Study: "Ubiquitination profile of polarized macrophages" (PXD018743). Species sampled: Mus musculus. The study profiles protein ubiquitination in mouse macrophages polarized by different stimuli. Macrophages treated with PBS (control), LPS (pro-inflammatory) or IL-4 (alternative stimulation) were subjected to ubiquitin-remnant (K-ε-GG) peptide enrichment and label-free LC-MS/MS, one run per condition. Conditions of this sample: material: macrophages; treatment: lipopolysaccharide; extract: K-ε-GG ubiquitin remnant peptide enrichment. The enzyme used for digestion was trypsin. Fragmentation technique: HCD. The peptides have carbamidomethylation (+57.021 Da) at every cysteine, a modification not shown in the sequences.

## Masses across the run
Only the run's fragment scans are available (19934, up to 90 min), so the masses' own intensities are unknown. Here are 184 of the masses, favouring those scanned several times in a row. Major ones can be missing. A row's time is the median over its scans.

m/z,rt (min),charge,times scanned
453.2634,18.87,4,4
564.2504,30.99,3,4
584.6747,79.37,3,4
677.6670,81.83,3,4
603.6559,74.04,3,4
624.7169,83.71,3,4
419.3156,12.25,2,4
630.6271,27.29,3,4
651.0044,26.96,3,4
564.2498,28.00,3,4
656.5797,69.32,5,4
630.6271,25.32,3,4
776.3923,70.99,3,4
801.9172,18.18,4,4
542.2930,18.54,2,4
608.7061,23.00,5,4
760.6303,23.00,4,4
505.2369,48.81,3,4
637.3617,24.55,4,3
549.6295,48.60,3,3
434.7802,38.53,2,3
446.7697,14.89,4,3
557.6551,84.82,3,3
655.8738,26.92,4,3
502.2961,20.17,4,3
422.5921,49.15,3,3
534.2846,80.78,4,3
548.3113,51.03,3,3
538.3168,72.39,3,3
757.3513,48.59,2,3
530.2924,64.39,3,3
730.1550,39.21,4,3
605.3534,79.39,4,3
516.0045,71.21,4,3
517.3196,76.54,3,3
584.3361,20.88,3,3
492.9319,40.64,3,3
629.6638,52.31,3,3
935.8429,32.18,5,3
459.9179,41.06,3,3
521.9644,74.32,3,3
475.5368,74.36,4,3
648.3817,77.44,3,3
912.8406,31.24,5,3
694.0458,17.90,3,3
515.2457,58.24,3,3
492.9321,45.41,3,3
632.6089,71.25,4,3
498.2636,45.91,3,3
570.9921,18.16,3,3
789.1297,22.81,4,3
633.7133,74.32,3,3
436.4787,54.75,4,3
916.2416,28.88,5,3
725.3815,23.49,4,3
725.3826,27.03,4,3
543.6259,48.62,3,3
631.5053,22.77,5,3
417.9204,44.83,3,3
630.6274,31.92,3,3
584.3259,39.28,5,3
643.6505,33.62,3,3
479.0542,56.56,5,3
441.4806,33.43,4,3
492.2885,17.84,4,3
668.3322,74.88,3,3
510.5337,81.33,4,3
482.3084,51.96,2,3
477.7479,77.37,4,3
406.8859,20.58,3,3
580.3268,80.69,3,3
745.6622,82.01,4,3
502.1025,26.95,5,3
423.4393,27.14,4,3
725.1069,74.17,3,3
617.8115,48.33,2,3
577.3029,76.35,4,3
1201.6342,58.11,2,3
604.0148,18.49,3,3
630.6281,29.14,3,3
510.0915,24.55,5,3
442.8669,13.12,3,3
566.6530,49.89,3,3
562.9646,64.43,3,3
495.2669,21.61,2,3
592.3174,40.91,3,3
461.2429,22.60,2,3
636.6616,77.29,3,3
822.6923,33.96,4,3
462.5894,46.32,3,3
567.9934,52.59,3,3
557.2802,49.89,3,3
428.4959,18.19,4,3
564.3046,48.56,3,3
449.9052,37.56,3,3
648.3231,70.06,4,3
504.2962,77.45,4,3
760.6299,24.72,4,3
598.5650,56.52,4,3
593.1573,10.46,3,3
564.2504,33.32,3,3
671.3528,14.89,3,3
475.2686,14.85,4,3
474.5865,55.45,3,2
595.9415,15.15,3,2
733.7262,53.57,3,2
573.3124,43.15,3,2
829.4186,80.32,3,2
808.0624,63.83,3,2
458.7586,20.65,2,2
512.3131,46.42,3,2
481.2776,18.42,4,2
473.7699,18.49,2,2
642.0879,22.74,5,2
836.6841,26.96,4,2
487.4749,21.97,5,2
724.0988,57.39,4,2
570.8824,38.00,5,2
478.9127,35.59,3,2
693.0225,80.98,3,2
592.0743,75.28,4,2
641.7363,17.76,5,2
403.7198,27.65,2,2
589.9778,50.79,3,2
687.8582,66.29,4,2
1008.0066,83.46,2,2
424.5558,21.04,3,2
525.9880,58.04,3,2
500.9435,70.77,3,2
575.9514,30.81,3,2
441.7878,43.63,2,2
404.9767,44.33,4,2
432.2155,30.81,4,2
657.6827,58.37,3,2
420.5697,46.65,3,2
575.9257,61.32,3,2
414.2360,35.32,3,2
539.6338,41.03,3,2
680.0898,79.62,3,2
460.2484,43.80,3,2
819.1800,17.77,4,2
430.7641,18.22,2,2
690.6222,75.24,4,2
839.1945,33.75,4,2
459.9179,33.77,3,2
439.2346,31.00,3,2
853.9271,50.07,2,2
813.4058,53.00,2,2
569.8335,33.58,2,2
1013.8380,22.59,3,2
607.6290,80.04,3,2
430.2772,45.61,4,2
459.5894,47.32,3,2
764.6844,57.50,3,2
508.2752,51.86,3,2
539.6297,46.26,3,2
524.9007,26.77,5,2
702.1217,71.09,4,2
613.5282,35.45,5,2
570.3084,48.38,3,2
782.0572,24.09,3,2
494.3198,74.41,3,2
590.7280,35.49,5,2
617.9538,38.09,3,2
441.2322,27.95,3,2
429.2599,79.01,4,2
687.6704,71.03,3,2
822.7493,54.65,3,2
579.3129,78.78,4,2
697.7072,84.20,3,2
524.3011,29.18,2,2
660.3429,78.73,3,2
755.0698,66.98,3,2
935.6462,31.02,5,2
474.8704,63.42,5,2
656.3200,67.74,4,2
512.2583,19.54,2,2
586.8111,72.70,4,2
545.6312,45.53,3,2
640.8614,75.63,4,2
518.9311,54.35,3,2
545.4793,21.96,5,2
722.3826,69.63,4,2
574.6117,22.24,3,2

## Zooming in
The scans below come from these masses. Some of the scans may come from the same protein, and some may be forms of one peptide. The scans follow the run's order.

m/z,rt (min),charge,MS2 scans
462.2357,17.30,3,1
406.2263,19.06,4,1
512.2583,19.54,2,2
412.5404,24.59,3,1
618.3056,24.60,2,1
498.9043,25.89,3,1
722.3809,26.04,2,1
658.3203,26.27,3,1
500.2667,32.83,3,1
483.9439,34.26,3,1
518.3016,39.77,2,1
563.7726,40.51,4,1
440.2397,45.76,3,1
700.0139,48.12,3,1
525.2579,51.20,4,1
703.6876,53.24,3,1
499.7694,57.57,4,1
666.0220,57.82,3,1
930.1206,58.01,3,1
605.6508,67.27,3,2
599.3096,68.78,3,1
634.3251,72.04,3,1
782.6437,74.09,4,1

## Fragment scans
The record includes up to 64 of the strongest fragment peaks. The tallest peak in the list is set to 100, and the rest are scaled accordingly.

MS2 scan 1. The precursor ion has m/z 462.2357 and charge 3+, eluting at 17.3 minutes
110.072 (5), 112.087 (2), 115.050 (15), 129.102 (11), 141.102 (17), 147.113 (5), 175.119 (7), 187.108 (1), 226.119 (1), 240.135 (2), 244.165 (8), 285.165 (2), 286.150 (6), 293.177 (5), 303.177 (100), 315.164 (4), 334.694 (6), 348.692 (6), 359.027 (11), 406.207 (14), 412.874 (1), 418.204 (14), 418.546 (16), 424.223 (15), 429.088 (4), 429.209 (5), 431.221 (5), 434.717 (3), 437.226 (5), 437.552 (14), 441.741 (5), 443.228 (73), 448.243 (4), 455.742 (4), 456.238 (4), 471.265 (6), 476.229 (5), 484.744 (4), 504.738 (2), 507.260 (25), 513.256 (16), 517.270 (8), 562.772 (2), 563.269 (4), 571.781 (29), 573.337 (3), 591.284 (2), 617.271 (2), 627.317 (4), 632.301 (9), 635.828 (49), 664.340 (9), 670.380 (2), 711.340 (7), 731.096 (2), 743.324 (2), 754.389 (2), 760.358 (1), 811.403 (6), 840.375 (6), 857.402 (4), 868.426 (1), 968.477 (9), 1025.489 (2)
Ions assigned:
* 175.119 = y1
* 303.177 = y2
* 418.204 = y3
* 517.270 = y4
* 632.301 = y5
* 760.358 = y6
* 857.402 = y7
* 429.209 = y7²⁺
* 507.260 = y8²⁺
* 571.781 = y9²⁺
* 868.426 = b6
* 434.717 = b6²⁺
* 285.165 = y2-H2O
* 286.150 = y2-NH3
* 743.324 = y6-NH3
* 562.772 = y9-H2O²⁺
* 563.269 = y9-NH3²⁺
* 112.087 = R-NH3 immonium
Proposed peptides:
#1 K(+114.04)ERPQDVDQR	0.99

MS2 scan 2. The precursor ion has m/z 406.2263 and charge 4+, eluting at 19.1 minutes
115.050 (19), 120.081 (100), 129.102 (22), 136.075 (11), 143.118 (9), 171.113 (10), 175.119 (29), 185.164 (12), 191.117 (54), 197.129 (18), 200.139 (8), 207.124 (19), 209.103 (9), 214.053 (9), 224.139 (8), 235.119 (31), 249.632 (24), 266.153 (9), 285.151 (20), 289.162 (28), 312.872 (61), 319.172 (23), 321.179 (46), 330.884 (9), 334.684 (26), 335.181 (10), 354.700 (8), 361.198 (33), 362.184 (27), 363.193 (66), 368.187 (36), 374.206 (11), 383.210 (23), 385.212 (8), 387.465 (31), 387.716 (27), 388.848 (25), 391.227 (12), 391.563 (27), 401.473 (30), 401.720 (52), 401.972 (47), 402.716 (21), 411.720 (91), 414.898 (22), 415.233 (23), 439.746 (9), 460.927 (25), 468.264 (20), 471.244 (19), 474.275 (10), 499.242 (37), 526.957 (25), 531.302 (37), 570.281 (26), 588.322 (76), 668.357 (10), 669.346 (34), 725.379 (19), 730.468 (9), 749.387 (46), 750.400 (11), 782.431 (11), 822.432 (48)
Ions assigned:
* 175.119 = y1
* 289.162 = y3
* 531.302 = y4
* 266.153 = y4²⁺
* 588.322 = y5
* 725.379 = y6
* 363.193 = y6²⁺
* 822.432 = y7
* 411.720 = y7²⁺
* 468.264 = y8²⁺
* 414.898 = y11³⁺
* 224.139 = b2-H2O
* 361.198 = b3-H2O
* 362.184 = b3-NH3
* 499.242 = b4-NH3
* 249.632 = b4-H2O²⁺
* 570.281 = b5-NH3
* 285.151 = b5-H2O²⁺
* 668.357 = b6-H2O
* 669.346 = b6-NH3
* 334.684 = b6-H2O²⁺
* 782.431 = b7-NH3
* 391.227 = b7-H2O²⁺
* 401.473 = precursor-H2O⁴⁺
* 401.720 = precursor-NH3⁴⁺
* 115.050 = internal GG
* 143.118 = internal AV-CO
* 171.113 = internal AV
* 207.124 = internal PH-CO
* 209.103 = internal HA
* 235.119 = internal PH
* 401.972 = precursor-NH3⁴⁺ 13C
* 415.233 = y11³⁺ 13C
Proposed peptides:
#1 QLHHAVIPHGK(+114.04)GGR picked at isotope +1	0.99

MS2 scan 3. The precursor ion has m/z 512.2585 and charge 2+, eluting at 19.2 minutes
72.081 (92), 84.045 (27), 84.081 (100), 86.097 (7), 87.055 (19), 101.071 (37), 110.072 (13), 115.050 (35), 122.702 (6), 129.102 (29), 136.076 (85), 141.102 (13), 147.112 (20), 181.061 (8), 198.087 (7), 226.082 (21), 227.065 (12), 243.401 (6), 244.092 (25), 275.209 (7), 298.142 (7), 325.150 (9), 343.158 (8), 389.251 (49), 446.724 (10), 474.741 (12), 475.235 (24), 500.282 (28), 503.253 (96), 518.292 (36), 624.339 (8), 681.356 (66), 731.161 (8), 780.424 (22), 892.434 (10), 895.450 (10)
Ions assigned:
* 147.112 = y1
* 389.251 = y2
* 518.292 = y3
* 681.356 = y4
* 780.424 = y5
* 895.450 = y6
* 244.092 = b2
* 343.158 = b3
* 129.102 = y1-H2O
* 500.282 = y3-H2O
* 226.082 = b2-H2O
* 227.065 = b2-NH3
* 325.150 = b3-H2O
* 101.071 = a1
* 503.253 = precursor-H2O²⁺
* 72.081 = V immonium
* 84.045 = E-H2O immonium
* 84.081 = K-NH3 immonium
* 136.076 = Y immonium
Proposed peptides:
#1 QDVYEK(+114.04)K	0.99

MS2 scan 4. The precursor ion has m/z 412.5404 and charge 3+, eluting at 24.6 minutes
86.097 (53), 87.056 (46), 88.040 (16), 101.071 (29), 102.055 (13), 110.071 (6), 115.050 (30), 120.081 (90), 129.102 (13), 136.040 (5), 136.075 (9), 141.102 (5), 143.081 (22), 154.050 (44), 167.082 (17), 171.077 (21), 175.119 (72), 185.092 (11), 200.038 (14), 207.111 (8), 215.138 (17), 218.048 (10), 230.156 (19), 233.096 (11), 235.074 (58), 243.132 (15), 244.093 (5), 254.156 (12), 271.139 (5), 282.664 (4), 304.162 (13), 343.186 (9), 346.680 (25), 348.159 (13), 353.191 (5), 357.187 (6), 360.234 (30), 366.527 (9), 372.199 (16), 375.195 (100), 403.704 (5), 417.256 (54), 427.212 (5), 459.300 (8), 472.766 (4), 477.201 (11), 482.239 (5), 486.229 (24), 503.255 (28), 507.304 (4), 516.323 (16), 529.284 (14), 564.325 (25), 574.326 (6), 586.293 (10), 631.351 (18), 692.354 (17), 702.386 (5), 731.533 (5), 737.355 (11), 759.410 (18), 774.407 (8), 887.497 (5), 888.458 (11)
Ions assigned:
* 175.119 = y1
* 417.256 = y2
* 516.323 = y3
* 631.351 = y4
* 759.410 = y5
* 888.458 = y6
* 235.074 = b2
* 348.159 = b3
* 477.201 = b4
* 171.077 = b2-CH4SO
* 86.097 = L/I immonium
* 88.040 = D immonium
* 101.071 = Q immonium
* 102.055 = E immonium
Proposed peptides:
#1 SM(+15.99)IEQDVK(+114.04)R	0.99

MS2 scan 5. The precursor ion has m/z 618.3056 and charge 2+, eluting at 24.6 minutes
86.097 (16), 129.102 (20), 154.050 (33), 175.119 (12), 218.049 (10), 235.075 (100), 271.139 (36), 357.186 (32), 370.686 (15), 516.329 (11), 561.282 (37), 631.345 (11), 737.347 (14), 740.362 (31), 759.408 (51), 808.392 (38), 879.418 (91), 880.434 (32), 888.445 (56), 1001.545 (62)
Same neutral mass as scan 4, in a different charge state and at about the same time. Shared peaks include that scan's b2, y1, y3, y4, y5 and y6.
Ions assigned:
* 175.119 = y1
* 516.329 = y3
* 631.345 = y4
* 759.408 = y5
* 888.445 = y6
* 1001.545 = y7
* 235.075 = b2
* 86.097 = L/I immonium
Proposed peptides:
#1 SM(+15.99)IEQDVK(+114.04)R	0.99

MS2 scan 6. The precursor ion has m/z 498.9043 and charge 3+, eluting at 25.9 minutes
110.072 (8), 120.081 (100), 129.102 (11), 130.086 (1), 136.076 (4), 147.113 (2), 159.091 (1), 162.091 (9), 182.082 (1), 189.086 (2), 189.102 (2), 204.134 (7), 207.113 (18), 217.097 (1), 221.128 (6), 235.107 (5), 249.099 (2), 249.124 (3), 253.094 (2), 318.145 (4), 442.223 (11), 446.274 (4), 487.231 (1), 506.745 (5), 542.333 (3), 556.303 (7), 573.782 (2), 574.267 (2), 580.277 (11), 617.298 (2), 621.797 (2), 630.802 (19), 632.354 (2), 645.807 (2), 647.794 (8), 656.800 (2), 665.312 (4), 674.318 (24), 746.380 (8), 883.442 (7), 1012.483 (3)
Ions assigned:
* 147.113 = y1
* 204.134 = y2
* 446.274 = y3
* 746.380 = y6
* 883.442 = y7
* 442.223 = y7²⁺
* 1012.483 = y8
* 506.745 = y8²⁺
* 580.277 = y9²⁺
* 630.802 = y10²⁺
* 674.318 = y11²⁺
* 235.107 = b2
* 129.102 = y1-H2O
* 130.086 = y1-NH3
* 621.797 = y10-H2O²⁺
* 665.312 = y11-H2O²⁺
* 217.097 = b2-H2O
* 318.145 = b3-H2O
* 207.113 = a2
* 189.086 = internal ST
* 221.128 = internal TF-CO
* 249.124 = internal TF
* 253.094 = internal HD
* 110.072 = H immonium
* 120.081 = F immonium
Proposed peptides:
#1 FSTFEHDGQK(+114.04)GK	0.99

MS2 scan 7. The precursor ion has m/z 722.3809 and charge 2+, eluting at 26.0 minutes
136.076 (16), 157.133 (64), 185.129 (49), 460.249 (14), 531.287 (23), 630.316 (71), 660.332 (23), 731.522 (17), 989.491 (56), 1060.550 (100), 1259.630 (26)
Ions assigned:
* 460.249 = y4
* 531.287 = y5
* 660.332 = y6
* 989.491 = y8
* 1060.550 = y9
* 1259.630 = y11
* 630.316 = y11²⁺
* 185.129 = b2
* 157.133 = a2
Proposed peptides:
#1 AIAQASK(+114.04)EAGVER	0.99

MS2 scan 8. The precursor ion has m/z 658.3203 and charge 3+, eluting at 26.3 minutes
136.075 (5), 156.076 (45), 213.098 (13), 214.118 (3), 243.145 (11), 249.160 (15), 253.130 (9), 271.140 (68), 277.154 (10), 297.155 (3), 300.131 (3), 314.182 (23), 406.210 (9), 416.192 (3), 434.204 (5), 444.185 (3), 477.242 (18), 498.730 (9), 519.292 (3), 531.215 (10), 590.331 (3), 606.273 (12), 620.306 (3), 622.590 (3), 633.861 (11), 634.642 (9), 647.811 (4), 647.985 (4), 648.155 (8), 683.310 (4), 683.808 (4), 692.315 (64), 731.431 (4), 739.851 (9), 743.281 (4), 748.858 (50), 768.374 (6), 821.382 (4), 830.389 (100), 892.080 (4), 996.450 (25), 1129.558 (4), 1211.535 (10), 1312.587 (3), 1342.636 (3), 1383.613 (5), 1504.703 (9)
Ions assigned:
* 156.076 = y1
* 213.098 = y2
* 300.131 = y3
* 444.185 = y5
* 531.215 = y6
* 996.450 = y10
* 498.730 = y10²⁺
* 1211.535 = y12
* 606.273 = y12²⁺
* 1312.587 = y13
* 1383.613 = y14
* 692.315 = y14²⁺
* 748.858 = y15²⁺
* 830.389 = y16²⁺
* 634.642 = y17³⁺
* 314.182 = b2
* 477.242 = b3
* 590.331 = b4
* 683.310 = y14-H2O²⁺
* 683.808 = y14-NH3²⁺
* 739.851 = y15-H2O²⁺
* 821.382 = y16-H2O²⁺
* 297.155 = b2-NH3
* 249.160 = internal YL-CO
* 277.154 = internal YL
* 406.210 = internal K(+114.04)Y
* 519.292 = internal K(+114.04)YL
* 136.075 = Y immonium
Proposed peptides:
#1 AK(+114.04)YLATSQPRPDSSGSGH	0.99

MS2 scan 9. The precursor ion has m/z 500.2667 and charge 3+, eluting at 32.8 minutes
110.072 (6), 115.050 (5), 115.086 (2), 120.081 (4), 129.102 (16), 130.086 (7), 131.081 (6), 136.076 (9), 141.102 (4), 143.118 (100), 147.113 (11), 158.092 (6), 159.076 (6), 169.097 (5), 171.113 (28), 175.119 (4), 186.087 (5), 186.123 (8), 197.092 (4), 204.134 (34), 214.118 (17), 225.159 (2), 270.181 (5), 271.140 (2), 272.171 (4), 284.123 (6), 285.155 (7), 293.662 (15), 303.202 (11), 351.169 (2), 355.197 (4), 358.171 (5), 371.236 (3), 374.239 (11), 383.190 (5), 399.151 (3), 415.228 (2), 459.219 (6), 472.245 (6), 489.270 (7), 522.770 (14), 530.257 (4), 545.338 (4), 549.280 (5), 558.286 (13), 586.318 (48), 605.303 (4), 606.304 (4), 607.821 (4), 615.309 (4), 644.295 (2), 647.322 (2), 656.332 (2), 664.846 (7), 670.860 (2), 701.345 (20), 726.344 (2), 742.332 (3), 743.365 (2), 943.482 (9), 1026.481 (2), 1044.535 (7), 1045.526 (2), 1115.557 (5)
Ions assigned:
* 147.113 = y1
* 204.134 = y2
* 303.202 = y3
* 374.239 = y4
* 489.270 = y5
* 586.318 = y6
* 293.662 = y6²⁺
* 701.345 = y7
* 943.482 = y8
* 472.245 = y8²⁺
* 1044.535 = y9
* 522.770 = y9²⁺
* 1115.557 = y10
* 558.286 = y10²⁺
* 615.309 = y11²⁺
* 664.846 = y12²⁺
* 171.113 = b2
* 270.181 = b3
* 129.102 = y1-H2O
* 130.086 = y1-NH3
* 186.123 = y2-H2O
* 549.280 = y10-H2O²⁺
* 606.304 = y11-H2O²⁺
* 656.332 = y12-NH3²⁺
* 143.118 = a2
* 158.092 = internal NA-CO
* 186.087 = internal NA
* 214.118 = internal VN
* 284.123 = internal PDA
* 285.155 = internal VNA
* 358.171 = internal K(+114.04)D
* 383.190 = internal PDAV
* 399.151 = internal DPDA
* 415.228 = internal ATK(+114.04)
* 459.219 = internal TK(+114.04)D
* 530.257 = internal ATK(+114.04)D
Proposed peptides:
#1 GIVNATK(+114.04)DPDAVGK	0.99

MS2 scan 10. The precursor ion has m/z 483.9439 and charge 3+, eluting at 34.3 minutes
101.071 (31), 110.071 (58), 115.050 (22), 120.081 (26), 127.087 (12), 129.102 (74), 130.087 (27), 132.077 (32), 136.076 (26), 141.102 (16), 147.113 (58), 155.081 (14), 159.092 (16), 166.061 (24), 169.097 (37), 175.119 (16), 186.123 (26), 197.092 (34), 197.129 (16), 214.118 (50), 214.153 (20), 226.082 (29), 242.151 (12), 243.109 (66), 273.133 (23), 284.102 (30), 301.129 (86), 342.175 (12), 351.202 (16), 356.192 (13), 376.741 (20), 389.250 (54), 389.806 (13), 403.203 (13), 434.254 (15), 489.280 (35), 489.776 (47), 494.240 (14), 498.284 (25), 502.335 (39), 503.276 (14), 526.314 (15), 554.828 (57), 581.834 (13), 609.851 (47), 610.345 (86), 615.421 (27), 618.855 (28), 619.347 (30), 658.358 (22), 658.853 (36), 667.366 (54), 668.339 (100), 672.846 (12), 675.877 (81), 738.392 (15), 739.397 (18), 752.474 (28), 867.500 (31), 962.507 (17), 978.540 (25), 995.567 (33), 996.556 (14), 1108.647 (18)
Ions assigned:
* 147.113 = y1
* 389.250 = y2
* 502.335 = y3
* 615.421 = y4
* 752.474 = y5
* 376.741 = y5²⁺
* 867.500 = y6
* 434.254 = y6²⁺
* 995.567 = y7
* 498.284 = y7²⁺
* 1108.647 = y8
* 554.828 = y8²⁺
* 618.855 = y9²⁺
* 675.877 = y10²⁺
* 214.118 = b2
* 342.175 = b3
* 129.102 = y1-H2O
* 130.087 = y1-NH3
* 978.540 = y7-NH3
* 489.280 = y7-H2O²⁺
* 489.776 = y7-NH3²⁺
* 609.851 = y9-H2O²⁺
* 610.345 = y9-NH3²⁺
* 667.366 = y10-NH3²⁺
* 197.092 = b2-NH3
* 186.123 = a2
* 214.153 = internal QI-CO
* 242.151 = internal QI
* 243.109 = internal NQ
* 356.192 = internal NQI
* 101.071 = Q immonium
* 110.071 = H immonium
Proposed peptides:
#1 VNQIQDHLLK(+114.04)K	0.99

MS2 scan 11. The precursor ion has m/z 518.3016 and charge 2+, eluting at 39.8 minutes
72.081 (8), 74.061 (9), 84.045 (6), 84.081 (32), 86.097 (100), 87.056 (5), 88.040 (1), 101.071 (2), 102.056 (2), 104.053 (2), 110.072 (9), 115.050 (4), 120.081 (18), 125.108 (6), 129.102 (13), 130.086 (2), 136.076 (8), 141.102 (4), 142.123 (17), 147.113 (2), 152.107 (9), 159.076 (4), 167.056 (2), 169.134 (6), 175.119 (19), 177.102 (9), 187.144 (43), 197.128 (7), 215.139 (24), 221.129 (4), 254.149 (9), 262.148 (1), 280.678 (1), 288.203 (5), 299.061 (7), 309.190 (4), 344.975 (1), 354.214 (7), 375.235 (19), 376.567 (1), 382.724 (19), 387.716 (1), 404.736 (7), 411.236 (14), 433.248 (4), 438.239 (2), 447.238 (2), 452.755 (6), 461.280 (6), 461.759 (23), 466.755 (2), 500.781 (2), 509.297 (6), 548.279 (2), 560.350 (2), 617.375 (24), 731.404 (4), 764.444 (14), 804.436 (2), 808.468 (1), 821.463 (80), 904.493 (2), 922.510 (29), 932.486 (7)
Ions assigned:
* 175.119 = y1
* 288.203 = y2
* 375.235 = y3
* 617.375 = y4
* 309.190 = y4²⁺
* 764.444 = y5
* 382.724 = y5²⁺
* 821.463 = y6
* 411.236 = y6²⁺
* 922.510 = y7
* 461.759 = y7²⁺
* 215.139 = b2
* 804.436 = y6-NH3
* 904.493 = y7-H2O
* 452.755 = y7-H2O²⁺
* 197.128 = b2-H2O
* 254.149 = b3-H2O
* 187.144 = a2
* 509.297 = precursor-H2O²⁺
* 159.076 = internal TG
* 447.238 = internal GFK(+114.04)
* 74.061 = T immonium
* 86.097 = L/I immonium
* 120.081 = F immonium
Proposed peptides:
#1 LTGFK(+114.04)SLR	0.99

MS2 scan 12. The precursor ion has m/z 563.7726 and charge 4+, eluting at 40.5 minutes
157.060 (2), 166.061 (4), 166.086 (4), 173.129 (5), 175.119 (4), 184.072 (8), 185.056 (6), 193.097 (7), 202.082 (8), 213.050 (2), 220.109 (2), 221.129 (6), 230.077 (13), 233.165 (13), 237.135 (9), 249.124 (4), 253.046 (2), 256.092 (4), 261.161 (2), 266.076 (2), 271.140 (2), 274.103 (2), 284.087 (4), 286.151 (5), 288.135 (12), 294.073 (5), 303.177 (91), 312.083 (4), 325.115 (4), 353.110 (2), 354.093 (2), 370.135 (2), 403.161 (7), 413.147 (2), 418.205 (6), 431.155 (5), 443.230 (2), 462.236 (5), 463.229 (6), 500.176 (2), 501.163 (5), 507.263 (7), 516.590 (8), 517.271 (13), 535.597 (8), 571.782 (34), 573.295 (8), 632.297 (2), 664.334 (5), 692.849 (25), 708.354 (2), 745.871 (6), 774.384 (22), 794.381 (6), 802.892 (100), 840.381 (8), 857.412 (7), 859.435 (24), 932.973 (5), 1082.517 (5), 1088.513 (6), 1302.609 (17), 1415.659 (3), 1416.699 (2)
Against scan 1, the neutral mass is about 867.38 Da heavier. The peaks in common include that scan's y1, y2, y3, y4, y5, y7, y8²⁺ and y9²⁺.
Ions assigned:
* 175.119 = y1
* 303.177 = y2
* 418.205 = y3
* 517.271 = y4
* 632.297 = y5
* 857.412 = y7
* 507.263 = y8²⁺
* 571.782 = y9²⁺
* 692.849 = y10²⁺
* 462.236 = y10³⁺
* 774.384 = y11²⁺
* 516.590 = y11³⁺
* 802.892 = y12²⁺
* 535.597 = y12³⁺
* 859.435 = y13²⁺
* 573.295 = y13³⁺
* 932.973 = y14²⁺
* 230.077 = b2
* 286.151 = y2-NH3
* 840.381 = y7-NH3
* 794.381 = y12-NH3²⁺
* 213.050 = b2-NH3
* 370.135 = b4-H2O
* 202.082 = a2
* 221.129 = internal TF-CO
* 233.165 = internal FI-CO
* 249.124 = internal TF
* 256.092 = internal DGT-H2O
* 261.161 = internal FI
* 274.103 = internal DGT
* 463.229 = internal GYK(+114.04)
Proposed peptides:
#1 NDGTFIGYK(+114.04)ERPQDVDQR	0.99

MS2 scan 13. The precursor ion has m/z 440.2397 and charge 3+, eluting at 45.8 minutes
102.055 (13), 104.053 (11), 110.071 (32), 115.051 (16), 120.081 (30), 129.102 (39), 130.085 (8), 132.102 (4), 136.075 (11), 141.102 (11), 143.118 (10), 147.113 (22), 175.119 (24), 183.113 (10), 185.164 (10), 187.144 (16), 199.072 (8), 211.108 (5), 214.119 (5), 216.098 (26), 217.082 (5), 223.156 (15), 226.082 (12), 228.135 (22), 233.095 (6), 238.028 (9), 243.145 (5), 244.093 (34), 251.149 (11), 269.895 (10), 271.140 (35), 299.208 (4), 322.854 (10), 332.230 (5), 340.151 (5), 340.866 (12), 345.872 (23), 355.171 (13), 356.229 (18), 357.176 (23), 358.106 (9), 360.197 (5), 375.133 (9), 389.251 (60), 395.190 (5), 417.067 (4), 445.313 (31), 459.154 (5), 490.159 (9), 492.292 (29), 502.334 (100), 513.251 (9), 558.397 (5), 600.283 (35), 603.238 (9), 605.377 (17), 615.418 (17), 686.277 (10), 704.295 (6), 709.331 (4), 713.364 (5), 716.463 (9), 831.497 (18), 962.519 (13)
Ions assigned:
* 147.113 = y1
* 389.251 = y2
* 502.334 = y3
* 615.418 = y4
* 716.463 = y5
* 831.497 = y6
* 962.519 = y7
* 228.135 = b2
* 357.176 = b3
* 603.238 = b5
* 704.295 = b6
* 129.102 = y1-H2O
* 130.085 = y1-NH3
* 211.108 = b2-NH3
* 340.151 = b3-NH3
* 686.277 = b6-H2O
* 375.133 = internal NEM
* 490.159 = internal NEMD
* 102.055 = E immonium
* 104.053 = M immonium
Proposed peptides:
#1 INEMDTILK(+114.04)K	0.99

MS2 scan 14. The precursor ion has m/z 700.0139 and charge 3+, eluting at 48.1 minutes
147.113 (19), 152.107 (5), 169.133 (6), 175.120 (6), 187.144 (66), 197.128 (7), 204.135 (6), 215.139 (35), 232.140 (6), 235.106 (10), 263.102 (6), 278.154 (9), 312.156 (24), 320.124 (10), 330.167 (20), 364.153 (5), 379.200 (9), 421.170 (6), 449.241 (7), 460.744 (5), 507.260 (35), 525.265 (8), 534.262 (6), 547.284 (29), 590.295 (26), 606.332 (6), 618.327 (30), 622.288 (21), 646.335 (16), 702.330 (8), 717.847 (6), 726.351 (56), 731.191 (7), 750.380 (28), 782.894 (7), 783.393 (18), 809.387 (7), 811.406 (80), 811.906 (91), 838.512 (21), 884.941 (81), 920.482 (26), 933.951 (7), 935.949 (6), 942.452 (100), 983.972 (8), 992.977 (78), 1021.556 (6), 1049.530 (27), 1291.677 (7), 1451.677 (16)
Ions assigned:
* 147.113 = y1
* 278.154 = y2
* 379.200 = y3
* 507.260 = y5
* 622.288 = y6
* 750.380 = y7
* 920.482 = y9
* 460.744 = y9²⁺
* 1049.530 = y10
* 1291.677 = y11
* 646.335 = y11²⁺
* 726.351 = y12²⁺
* 782.894 = y13²⁺
* 811.406 = y14²⁺
* 884.941 = y15²⁺
* 590.295 = y15³⁺
* 942.452 = y16²⁺
* 992.977 = y17²⁺
* 215.139 = b2
* 330.167 = b3
* 534.262 = b5
* 717.847 = y12-NH3²⁺
* 933.951 = y16-NH3²⁺
* 983.972 = y17-H2O²⁺
* 197.128 = b2-H2O
* 312.156 = b3-H2O
* 187.144 = a2
* 235.106 = internal DF-CO
* 263.102 = internal DF
* 320.124 = internal DFG
* 364.153 = internal TDF
* 421.170 = internal TDFG
* 811.906 = y14²⁺ 13C
Proposed peptides:
#1 ITDFGLCK(+114.04)EGIKDGATMK	0.99

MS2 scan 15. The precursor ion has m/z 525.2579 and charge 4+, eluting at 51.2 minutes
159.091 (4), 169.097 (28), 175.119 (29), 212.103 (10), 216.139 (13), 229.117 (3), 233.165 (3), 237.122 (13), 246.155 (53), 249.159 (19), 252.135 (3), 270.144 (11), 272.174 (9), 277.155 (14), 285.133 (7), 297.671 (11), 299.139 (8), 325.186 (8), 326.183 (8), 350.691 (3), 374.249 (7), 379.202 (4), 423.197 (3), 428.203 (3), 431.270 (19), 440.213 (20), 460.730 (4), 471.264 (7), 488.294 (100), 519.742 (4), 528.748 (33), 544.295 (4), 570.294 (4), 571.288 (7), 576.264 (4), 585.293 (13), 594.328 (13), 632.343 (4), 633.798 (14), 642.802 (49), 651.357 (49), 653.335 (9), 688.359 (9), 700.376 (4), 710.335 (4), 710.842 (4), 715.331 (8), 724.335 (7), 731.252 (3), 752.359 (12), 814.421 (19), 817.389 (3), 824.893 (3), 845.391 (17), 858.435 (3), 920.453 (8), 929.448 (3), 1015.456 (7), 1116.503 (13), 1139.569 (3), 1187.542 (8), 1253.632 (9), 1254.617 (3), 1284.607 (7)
Ions assigned:
* 175.119 = y1
* 246.155 = y2
* 488.294 = y3
* 651.357 = y4
* 326.183 = y4²⁺
* 814.421 = y5
* 929.448 = y6
* 1253.632 = y9
* 169.097 = b2
* 270.144 = b3
* 845.391 = b7
* 423.197 = b7²⁺
* 528.748 = b9²⁺
* 585.293 = b10²⁺
* 1284.607 = b11
* 642.802 = b11²⁺
* 724.335 = b12²⁺
* 471.264 = y3-NH3
* 824.893 = y12-NH3²⁺
* 252.135 = b3-H2O
* 519.742 = b9-H2O²⁺
* 633.798 = b11-H2O²⁺
* 715.331 = b12-H2O²⁺
* 212.103 = internal PN
* 229.117 = internal LD
* 285.133 = internal FH
* 325.186 = internal PNL
* 440.213 = internal PNLD
Proposed peptides:
#1 PATYQFHPNLDYYK(+114.04)AR	0.99

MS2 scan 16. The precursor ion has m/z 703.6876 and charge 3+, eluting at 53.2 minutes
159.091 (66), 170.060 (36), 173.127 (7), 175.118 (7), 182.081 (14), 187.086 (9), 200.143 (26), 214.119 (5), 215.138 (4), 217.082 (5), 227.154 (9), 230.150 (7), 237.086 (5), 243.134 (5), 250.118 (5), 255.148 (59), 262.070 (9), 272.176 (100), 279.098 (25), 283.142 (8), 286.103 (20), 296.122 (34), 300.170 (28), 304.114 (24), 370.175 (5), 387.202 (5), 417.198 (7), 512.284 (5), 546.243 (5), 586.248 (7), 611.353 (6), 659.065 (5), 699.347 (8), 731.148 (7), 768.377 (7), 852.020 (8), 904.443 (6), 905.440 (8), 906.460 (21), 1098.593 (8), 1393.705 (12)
Ions assigned:
* 182.081 = y1
* 296.122 = y2
* 906.460 = y7
* 1393.705 = y11
* 905.440 = y15²⁺
* 300.170 = b2
* 387.202 = b3
* 279.098 = y2-NH3
* 272.176 = a2
* 214.119 = internal VN
* 215.138 = internal EI-CO
* 217.082 = internal SE
* 230.150 = internal TK
* 243.134 = internal EI
* 286.103 = internal SSE-H2O
* 304.114 = internal SSE
* 417.198 = internal LSSE
* 512.284 = internal PAK(+114.04)T
* 611.353 = internal PAK(+114.04)TV
* 159.091 = W immonium
Proposed peptides:
#1 WLSSEIEETKPAK(+114.04)TVNY	0.90

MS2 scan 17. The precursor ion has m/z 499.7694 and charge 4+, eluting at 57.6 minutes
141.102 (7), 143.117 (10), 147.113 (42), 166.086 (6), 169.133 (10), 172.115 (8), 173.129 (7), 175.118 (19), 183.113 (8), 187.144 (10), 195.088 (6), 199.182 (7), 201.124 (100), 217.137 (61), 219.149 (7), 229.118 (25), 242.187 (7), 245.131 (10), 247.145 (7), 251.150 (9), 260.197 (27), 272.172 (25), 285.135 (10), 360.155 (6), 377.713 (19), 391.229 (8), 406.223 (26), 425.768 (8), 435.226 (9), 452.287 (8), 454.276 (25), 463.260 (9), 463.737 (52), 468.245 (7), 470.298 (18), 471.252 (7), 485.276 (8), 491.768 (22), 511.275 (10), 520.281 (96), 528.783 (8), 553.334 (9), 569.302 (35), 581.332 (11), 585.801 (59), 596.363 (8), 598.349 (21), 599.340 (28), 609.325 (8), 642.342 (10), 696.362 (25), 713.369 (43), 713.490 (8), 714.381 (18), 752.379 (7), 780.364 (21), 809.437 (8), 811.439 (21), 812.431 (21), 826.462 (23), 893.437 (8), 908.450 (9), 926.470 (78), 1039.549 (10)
Ions assigned:
* 147.113 = y1
* 260.197 = y2
* 454.276 = y4
* 569.302 = y5
* 811.439 = y6
* 406.223 = y6²⁺
* 926.470 = y7
* 463.737 = y7²⁺
* 1039.549 = y8
* 520.281 = y8²⁺
* 585.801 = y9²⁺
* 642.342 = y10²⁺
* 229.118 = b2
* 470.298 = b4
* 599.340 = b5
* 826.462 = b7
* 714.381 = b11²⁺
* 242.187 = y2-H2O
* 908.450 = y7-H2O
* 511.275 = y8-H2O²⁺
* 452.287 = b4-H2O
* 581.332 = b5-H2O
* 696.362 = b6-NH3
* 809.437 = b7-NH3
* 201.124 = a2
* 195.088 = internal GH
* 217.137 = internal LM-CO
* 245.131 = internal LM
* 251.150 = internal HI
Proposed peptides:
#1 DLKLENLMLDK(+114.04)DGHIK	0.80
#2 DIKLENLMLDK(+114.04)DGHIK	0.15

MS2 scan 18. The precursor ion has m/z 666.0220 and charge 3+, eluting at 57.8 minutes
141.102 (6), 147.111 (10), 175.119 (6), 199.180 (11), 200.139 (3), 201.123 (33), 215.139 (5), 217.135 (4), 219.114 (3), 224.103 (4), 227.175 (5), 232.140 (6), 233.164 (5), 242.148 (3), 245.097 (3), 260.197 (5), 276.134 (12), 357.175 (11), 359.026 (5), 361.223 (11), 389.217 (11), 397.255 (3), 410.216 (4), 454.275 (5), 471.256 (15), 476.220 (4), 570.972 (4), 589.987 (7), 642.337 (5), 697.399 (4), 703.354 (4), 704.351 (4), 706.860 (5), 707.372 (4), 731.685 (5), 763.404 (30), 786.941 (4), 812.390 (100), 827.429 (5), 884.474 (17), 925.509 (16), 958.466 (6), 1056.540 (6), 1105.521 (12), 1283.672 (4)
Ions assigned:
* 147.111 = y1
* 260.197 = y2
* 397.255 = y3
* 454.275 = y4
* 697.399 = y6
* 925.509 = y8
* 1056.540 = y9
* 1283.672 = y11
* 642.337 = y11²⁺
* 706.860 = y12²⁺
* 763.404 = y13²⁺
* 884.474 = y14²⁺
* 589.987 = y14³⁺
* 471.256 = b3
* 827.429 = b6
* 201.123 = a2
* 357.175 = internal LEN
Proposed peptides:
#1 DLK(+114.04)LENLMLDKDGHIK	0.80
#2 DIK(+114.04)LENLMLDKDGHIK	0.15

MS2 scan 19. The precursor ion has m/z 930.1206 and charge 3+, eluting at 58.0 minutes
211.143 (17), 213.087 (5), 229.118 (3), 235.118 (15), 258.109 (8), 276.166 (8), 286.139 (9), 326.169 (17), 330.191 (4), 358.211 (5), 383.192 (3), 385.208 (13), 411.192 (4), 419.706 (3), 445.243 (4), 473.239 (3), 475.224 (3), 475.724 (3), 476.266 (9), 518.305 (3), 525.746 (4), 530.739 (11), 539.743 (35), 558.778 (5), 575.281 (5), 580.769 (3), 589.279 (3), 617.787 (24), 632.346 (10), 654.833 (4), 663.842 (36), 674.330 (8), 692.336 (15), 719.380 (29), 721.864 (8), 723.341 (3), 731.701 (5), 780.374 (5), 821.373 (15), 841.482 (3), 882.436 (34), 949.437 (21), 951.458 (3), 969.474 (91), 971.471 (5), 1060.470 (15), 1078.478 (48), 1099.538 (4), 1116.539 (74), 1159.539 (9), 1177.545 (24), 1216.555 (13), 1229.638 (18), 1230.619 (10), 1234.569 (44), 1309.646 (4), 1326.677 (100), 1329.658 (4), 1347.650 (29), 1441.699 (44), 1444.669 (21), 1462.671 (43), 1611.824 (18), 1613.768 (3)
Ions assigned:
* 276.166 = y2
* 518.305 = y3
* 632.346 = y4
* 719.380 = y5
* 882.436 = y6
* 969.474 = y7
* 1116.539 = y8
* 558.778 = y8²⁺
* 1229.638 = y9
* 1326.677 = y10
* 663.842 = y10²⁺
* 1441.699 = y11
* 1611.824 = y13
* 235.118 = b2
* 476.266 = b4
* 692.336 = b6
* 821.373 = b7
* 411.192 = b7²⁺
* 949.437 = b8
* 475.224 = b8²⁺
* 1078.478 = b9
* 539.743 = b9²⁺
* 1177.545 = b10
* 589.279 = b10²⁺
* 1234.569 = b11
* 617.787 = b11²⁺
* 1347.650 = b12
* 674.330 = b12²⁺
* 1462.671 = b13
* 780.374 = b14²⁺
* 951.458 = y7-H2O
* 1309.646 = y10-NH3
* 654.833 = y10-H2O²⁺
* 330.191 = b3-H2O
* 1060.470 = b9-H2O
* 530.739 = b9-H2O²⁺
* 1159.539 = b10-H2O
* 580.769 = b10-NH3²⁺
* 1216.555 = b11-H2O
* 1444.669 = b13-H2O
* 211.143 = internal PL
* 213.087 = internal DP
* 229.118 = internal EV
* 258.109 = internal EQ
* 286.139 = internal EVG
* 326.169 = internal IDP
* 358.211 = internal PLF
* 383.192 = internal GIDP
* 385.208 = internal VGID
* 445.243 = internal PLFS
* 473.239 = internal DPLF
Proposed peptides:
#1 HPLQSEEQEVGIDPLFSYSNK(+114.04)TR	0.99

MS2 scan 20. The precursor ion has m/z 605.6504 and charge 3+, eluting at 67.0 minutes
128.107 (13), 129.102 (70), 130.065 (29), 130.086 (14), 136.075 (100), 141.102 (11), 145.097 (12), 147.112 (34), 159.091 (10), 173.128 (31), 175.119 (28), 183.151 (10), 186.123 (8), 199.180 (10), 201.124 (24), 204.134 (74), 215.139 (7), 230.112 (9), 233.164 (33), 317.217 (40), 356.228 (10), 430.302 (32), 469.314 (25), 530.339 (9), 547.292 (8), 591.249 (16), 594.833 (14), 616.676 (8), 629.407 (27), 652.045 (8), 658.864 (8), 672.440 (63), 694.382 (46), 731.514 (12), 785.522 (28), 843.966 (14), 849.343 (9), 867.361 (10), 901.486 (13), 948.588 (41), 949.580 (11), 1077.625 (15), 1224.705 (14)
Ions assigned:
* 147.112 = y1
* 204.134 = y2
* 317.217 = y3
* 430.302 = y4
* 672.440 = y5
* 785.522 = y6
* 948.588 = y7
* 1077.625 = y8
* 1224.705 = y9
* 201.124 = b2
* 591.249 = b5
* 867.361 = b7
* 129.102 = y1-H2O
* 130.086 = y1-NH3
* 186.123 = y2-H2O
* 849.343 = b7-H2O
* 173.128 = a2
* 356.228 = internal LK(+114.04)
* 469.314 = internal LK(+114.04)L
* 136.075 = Y immonium
Proposed peptides:
#1 VTM(+15.99)NEFEYLK(+114.04)LLGK	0.99

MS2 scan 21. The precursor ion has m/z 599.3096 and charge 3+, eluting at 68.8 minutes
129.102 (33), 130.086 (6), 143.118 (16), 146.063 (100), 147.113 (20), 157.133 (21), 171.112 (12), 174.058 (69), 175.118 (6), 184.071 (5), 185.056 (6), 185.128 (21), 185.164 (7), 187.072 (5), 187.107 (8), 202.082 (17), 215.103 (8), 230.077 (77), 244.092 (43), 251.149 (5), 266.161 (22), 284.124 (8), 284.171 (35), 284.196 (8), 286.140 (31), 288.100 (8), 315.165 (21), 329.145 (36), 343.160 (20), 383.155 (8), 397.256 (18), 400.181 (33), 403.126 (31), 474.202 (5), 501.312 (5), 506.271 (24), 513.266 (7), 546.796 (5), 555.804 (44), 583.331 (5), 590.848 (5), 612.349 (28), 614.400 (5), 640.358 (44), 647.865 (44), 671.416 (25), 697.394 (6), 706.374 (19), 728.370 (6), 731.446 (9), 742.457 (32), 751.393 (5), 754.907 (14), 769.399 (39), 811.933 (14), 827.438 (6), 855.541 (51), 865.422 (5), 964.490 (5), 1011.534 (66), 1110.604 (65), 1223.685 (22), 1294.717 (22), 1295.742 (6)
Ions assigned:
* 147.113 = y1
* 284.171 = y2
* 397.256 = y3
* 583.331 = y4
* 640.358 = y5
* 769.399 = y6
* 1011.534 = y7
* 506.271 = y7²⁺
* 1110.604 = y8
* 555.804 = y8²⁺
* 1223.685 = y9
* 612.349 = y9²⁺
* 1294.717 = y10
* 647.865 = y10²⁺
* 697.394 = y11²⁺
* 754.907 = y12²⁺
* 811.933 = y13²⁺
* 174.058 = b1
* 288.100 = b2
* 403.126 = b3
* 129.102 = y1-H2O
* 130.086 = y1-NH3
* 266.161 = y2-H2O
* 751.393 = y6-H2O
* 546.796 = y8-H2O²⁺
* 146.063 = a1
* 143.118 = internal VA-CO
* 157.133 = internal AI-CO
* 171.112 = internal VA
* 185.128 = internal AI
* 187.107 = internal DV-CO
* 202.082 = internal ND-CO
* 215.103 = internal DV
* 230.077 = internal ND
* 251.149 = internal LH
* 284.196 = internal VAI
* 286.140 = internal DVA
* 329.145 = internal NDV
* 400.181 = internal NDVA
Proposed peptides:
#1 (+42.01)-MNDVAIVK(+114.04)EGWLHK	0.99
Looks chimeric with: DAGVIAGLNVLR (2+), giving y1 175.118, b2 187.072, b3 244.092, b4 343.160, y4 501.312, y5 614.400, y6 671.416, y7 742.457, y8 855.541

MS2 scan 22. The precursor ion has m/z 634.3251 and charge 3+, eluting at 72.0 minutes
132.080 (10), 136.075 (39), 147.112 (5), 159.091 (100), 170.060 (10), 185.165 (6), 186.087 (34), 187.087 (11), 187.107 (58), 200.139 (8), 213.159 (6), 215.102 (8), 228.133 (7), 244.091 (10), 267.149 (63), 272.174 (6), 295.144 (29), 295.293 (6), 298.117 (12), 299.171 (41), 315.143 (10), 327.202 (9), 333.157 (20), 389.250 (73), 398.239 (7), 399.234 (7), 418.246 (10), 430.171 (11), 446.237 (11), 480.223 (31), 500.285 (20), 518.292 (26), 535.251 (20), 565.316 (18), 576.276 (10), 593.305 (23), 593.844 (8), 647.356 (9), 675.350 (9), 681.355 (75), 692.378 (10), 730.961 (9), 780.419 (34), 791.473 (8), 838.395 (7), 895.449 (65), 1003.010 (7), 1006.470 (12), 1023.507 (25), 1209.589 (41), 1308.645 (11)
Relative to scan 3, this peptide measures about 877.45 Da heavier. Recurring here: scan 3's y1, y2, y3, y4, y5 and y6.
Ions assigned:
* 147.112 = y1
* 389.250 = y2
* 518.292 = y3
* 681.355 = y4
* 780.419 = y5
* 895.449 = y6
* 1023.507 = y7
* 1209.589 = y8
* 1308.645 = y9
* 295.144 = b2
* 480.223 = b4
* 593.305 = b5
* 692.378 = b6
* 500.285 = y3-H2O
* 1006.470 = y7-NH3
* 576.276 = b5-NH3
* 675.350 = b6-NH3
* 267.149 = a2
* 185.165 = internal IV-CO
* 186.087 = internal AN
* 187.107 = internal DV-CO
* 200.139 = internal NI-CO
* 213.159 = internal IV
* 215.102 = internal DV
* 228.133 = internal NI
* 244.091 = internal QD
* 299.171 = internal ANI
* 315.143 = internal WQ
* 327.202 = internal NIV
* 333.157 = internal FAN
* 398.239 = internal ANIV
* 430.171 = internal WQD
* 446.237 = internal FANI
* 535.251 = internal YEK(+114.04)
* 136.075 = Y immonium
* 159.091 = W immonium
Proposed peptides:
#1 FFANIVWQDVYEK(+114.04)K	0.98

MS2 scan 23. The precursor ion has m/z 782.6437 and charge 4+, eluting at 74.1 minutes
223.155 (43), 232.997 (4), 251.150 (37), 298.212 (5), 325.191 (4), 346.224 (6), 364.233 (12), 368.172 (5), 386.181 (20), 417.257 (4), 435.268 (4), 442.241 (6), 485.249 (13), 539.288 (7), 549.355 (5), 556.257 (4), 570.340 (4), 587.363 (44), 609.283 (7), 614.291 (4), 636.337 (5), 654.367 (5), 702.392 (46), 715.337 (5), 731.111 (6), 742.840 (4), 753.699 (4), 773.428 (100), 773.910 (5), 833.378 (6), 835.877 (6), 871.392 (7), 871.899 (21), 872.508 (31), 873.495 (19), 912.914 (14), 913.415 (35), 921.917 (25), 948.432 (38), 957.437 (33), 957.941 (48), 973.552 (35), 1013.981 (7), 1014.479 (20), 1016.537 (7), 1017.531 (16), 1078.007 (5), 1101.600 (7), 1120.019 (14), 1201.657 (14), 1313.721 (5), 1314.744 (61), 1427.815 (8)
Ions assigned:
* 417.257 = y2
* 587.363 = y4
* 702.392 = y5
* 773.428 = y6
* 872.508 = y7
* 973.552 = y8
* 325.191 = y8³⁺
* 1101.600 = y9
* 386.181 = b3
* 485.249 = b4
* 614.291 = b5
* 715.337 = b6
* 742.840 = b12²⁺
* 835.877 = b13²⁺
* 871.392 = b14²⁺
* 921.917 = b15²⁺
* 957.437 = b16²⁺
* 1013.981 = b17²⁺
* 1078.007 = b18²⁺
* 570.340 = y4-NH3
* 368.172 = b3-H2O
* 912.914 = b15-H2O²⁺
* 913.415 = b15-NH3²⁺
* 948.432 = b16-H2O²⁺
* 1120.019 = b19-NH3²⁺
* 957.941 = b16²⁺ 13C
Proposed peptides:
#1 TFHVETPEEREEWATAIQTVADGLK(+114.04)R	0.99

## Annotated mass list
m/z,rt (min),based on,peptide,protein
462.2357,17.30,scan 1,K(+114.04)ERPQDVDQR,Akt1
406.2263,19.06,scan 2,QLHHAVIPHGK(+114.04)GGR picked at isotope +1,Ndufa9
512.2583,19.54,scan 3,QDVYEK(+114.04)K,Akt1
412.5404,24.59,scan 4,SM(+15.99)IEQDVK(+114.04)R,Tbc1d5
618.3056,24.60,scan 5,SM(+15.99)IEQDVK(+114.04)R,Tbc1d5
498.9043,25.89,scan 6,FSTFEHDGQK(+114.04)GK,Tbc1d5
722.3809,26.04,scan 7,AIAQASK(+114.04)EAGVER,Ndufa9
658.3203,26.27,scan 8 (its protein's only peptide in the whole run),AK(+114.04)YLATSQPRPDSSGSGH,Ttyh3 (rests on one peptide)
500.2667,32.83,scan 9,GIVNATK(+114.04)DPDAVGK,Ndufa9
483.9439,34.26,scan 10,VNQIQDHLLK(+114.04)K,Tbc1d5
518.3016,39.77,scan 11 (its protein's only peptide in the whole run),LTGFK(+114.04)SLR,Flcn (rests on one peptide)
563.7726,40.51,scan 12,NDGTFIGYK(+114.04)ERPQDVDQR,Akt1
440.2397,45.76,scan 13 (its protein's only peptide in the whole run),INEMDTILK(+114.04)K,Knl1 (rests on one peptide)
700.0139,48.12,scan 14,ITDFGLCK(+114.04)EGIKDGATMK,Akt1
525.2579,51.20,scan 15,PATYQFHPNLDYYK(+114.04)AR,Tbc1d5
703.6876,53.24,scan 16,WLSSEIEETKPAK(+114.04)TVNY,Ndufa9
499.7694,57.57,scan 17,DLKLENLMLDK(+114.04)DGHIK (I or L uncertain),Akt1 (or a close relative)
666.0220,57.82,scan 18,DLK(+114.04)LENLMLDKDGHIK (I or L uncertain),Akt1 (or a close relative)
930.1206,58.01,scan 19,HPLQSEEQEVGIDPLFSYSNK(+114.04)TR,Tbc1d5
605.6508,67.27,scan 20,VTM(+15.99)NEFEYLK(+114.04)LLGK,Akt1
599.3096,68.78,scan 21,(+42.01)-MNDVAIVK(+114.04)EGWLHK,Akt1
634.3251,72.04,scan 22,FFANIVWQDVYEK(+114.04)K,Akt1
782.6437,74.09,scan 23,TFHVETPEEREEWATAIQTVADGLK(+114.04)R,Akt1

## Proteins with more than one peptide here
- Scans 1, 3, 12, 14, 17, 18, 20, 21, 22 and 23: 9 peptides of RAC-alpha serine/threonine-protein kinase (Akt1, P31750). These scans cover residues 1-14, 31-48, 87-112, 145-158, 274-307 and 407-420 of its 480 residues. 1 of the peptides could also come from a close relative.
- Scans 2, 7, 9 and 16: 4 peptides of NADH dehydrogenase [ubiquinone] 1 alpha subcomplex subunit 9, mitochondrial (Ndufa9, Q9DC69). These scans cover residues 35-48, 151-163, 248-261 and 361-377 of its 377 residues.
- Scans 4, 5, 6, 10, 15 and 19: 5 peptides of TBC1 domain family member 5 (Tbc1d5, Q80XQ2). These scans cover residues 10-32, 161-169, 265-276, 301-311 and 420-435 of its 815 residues.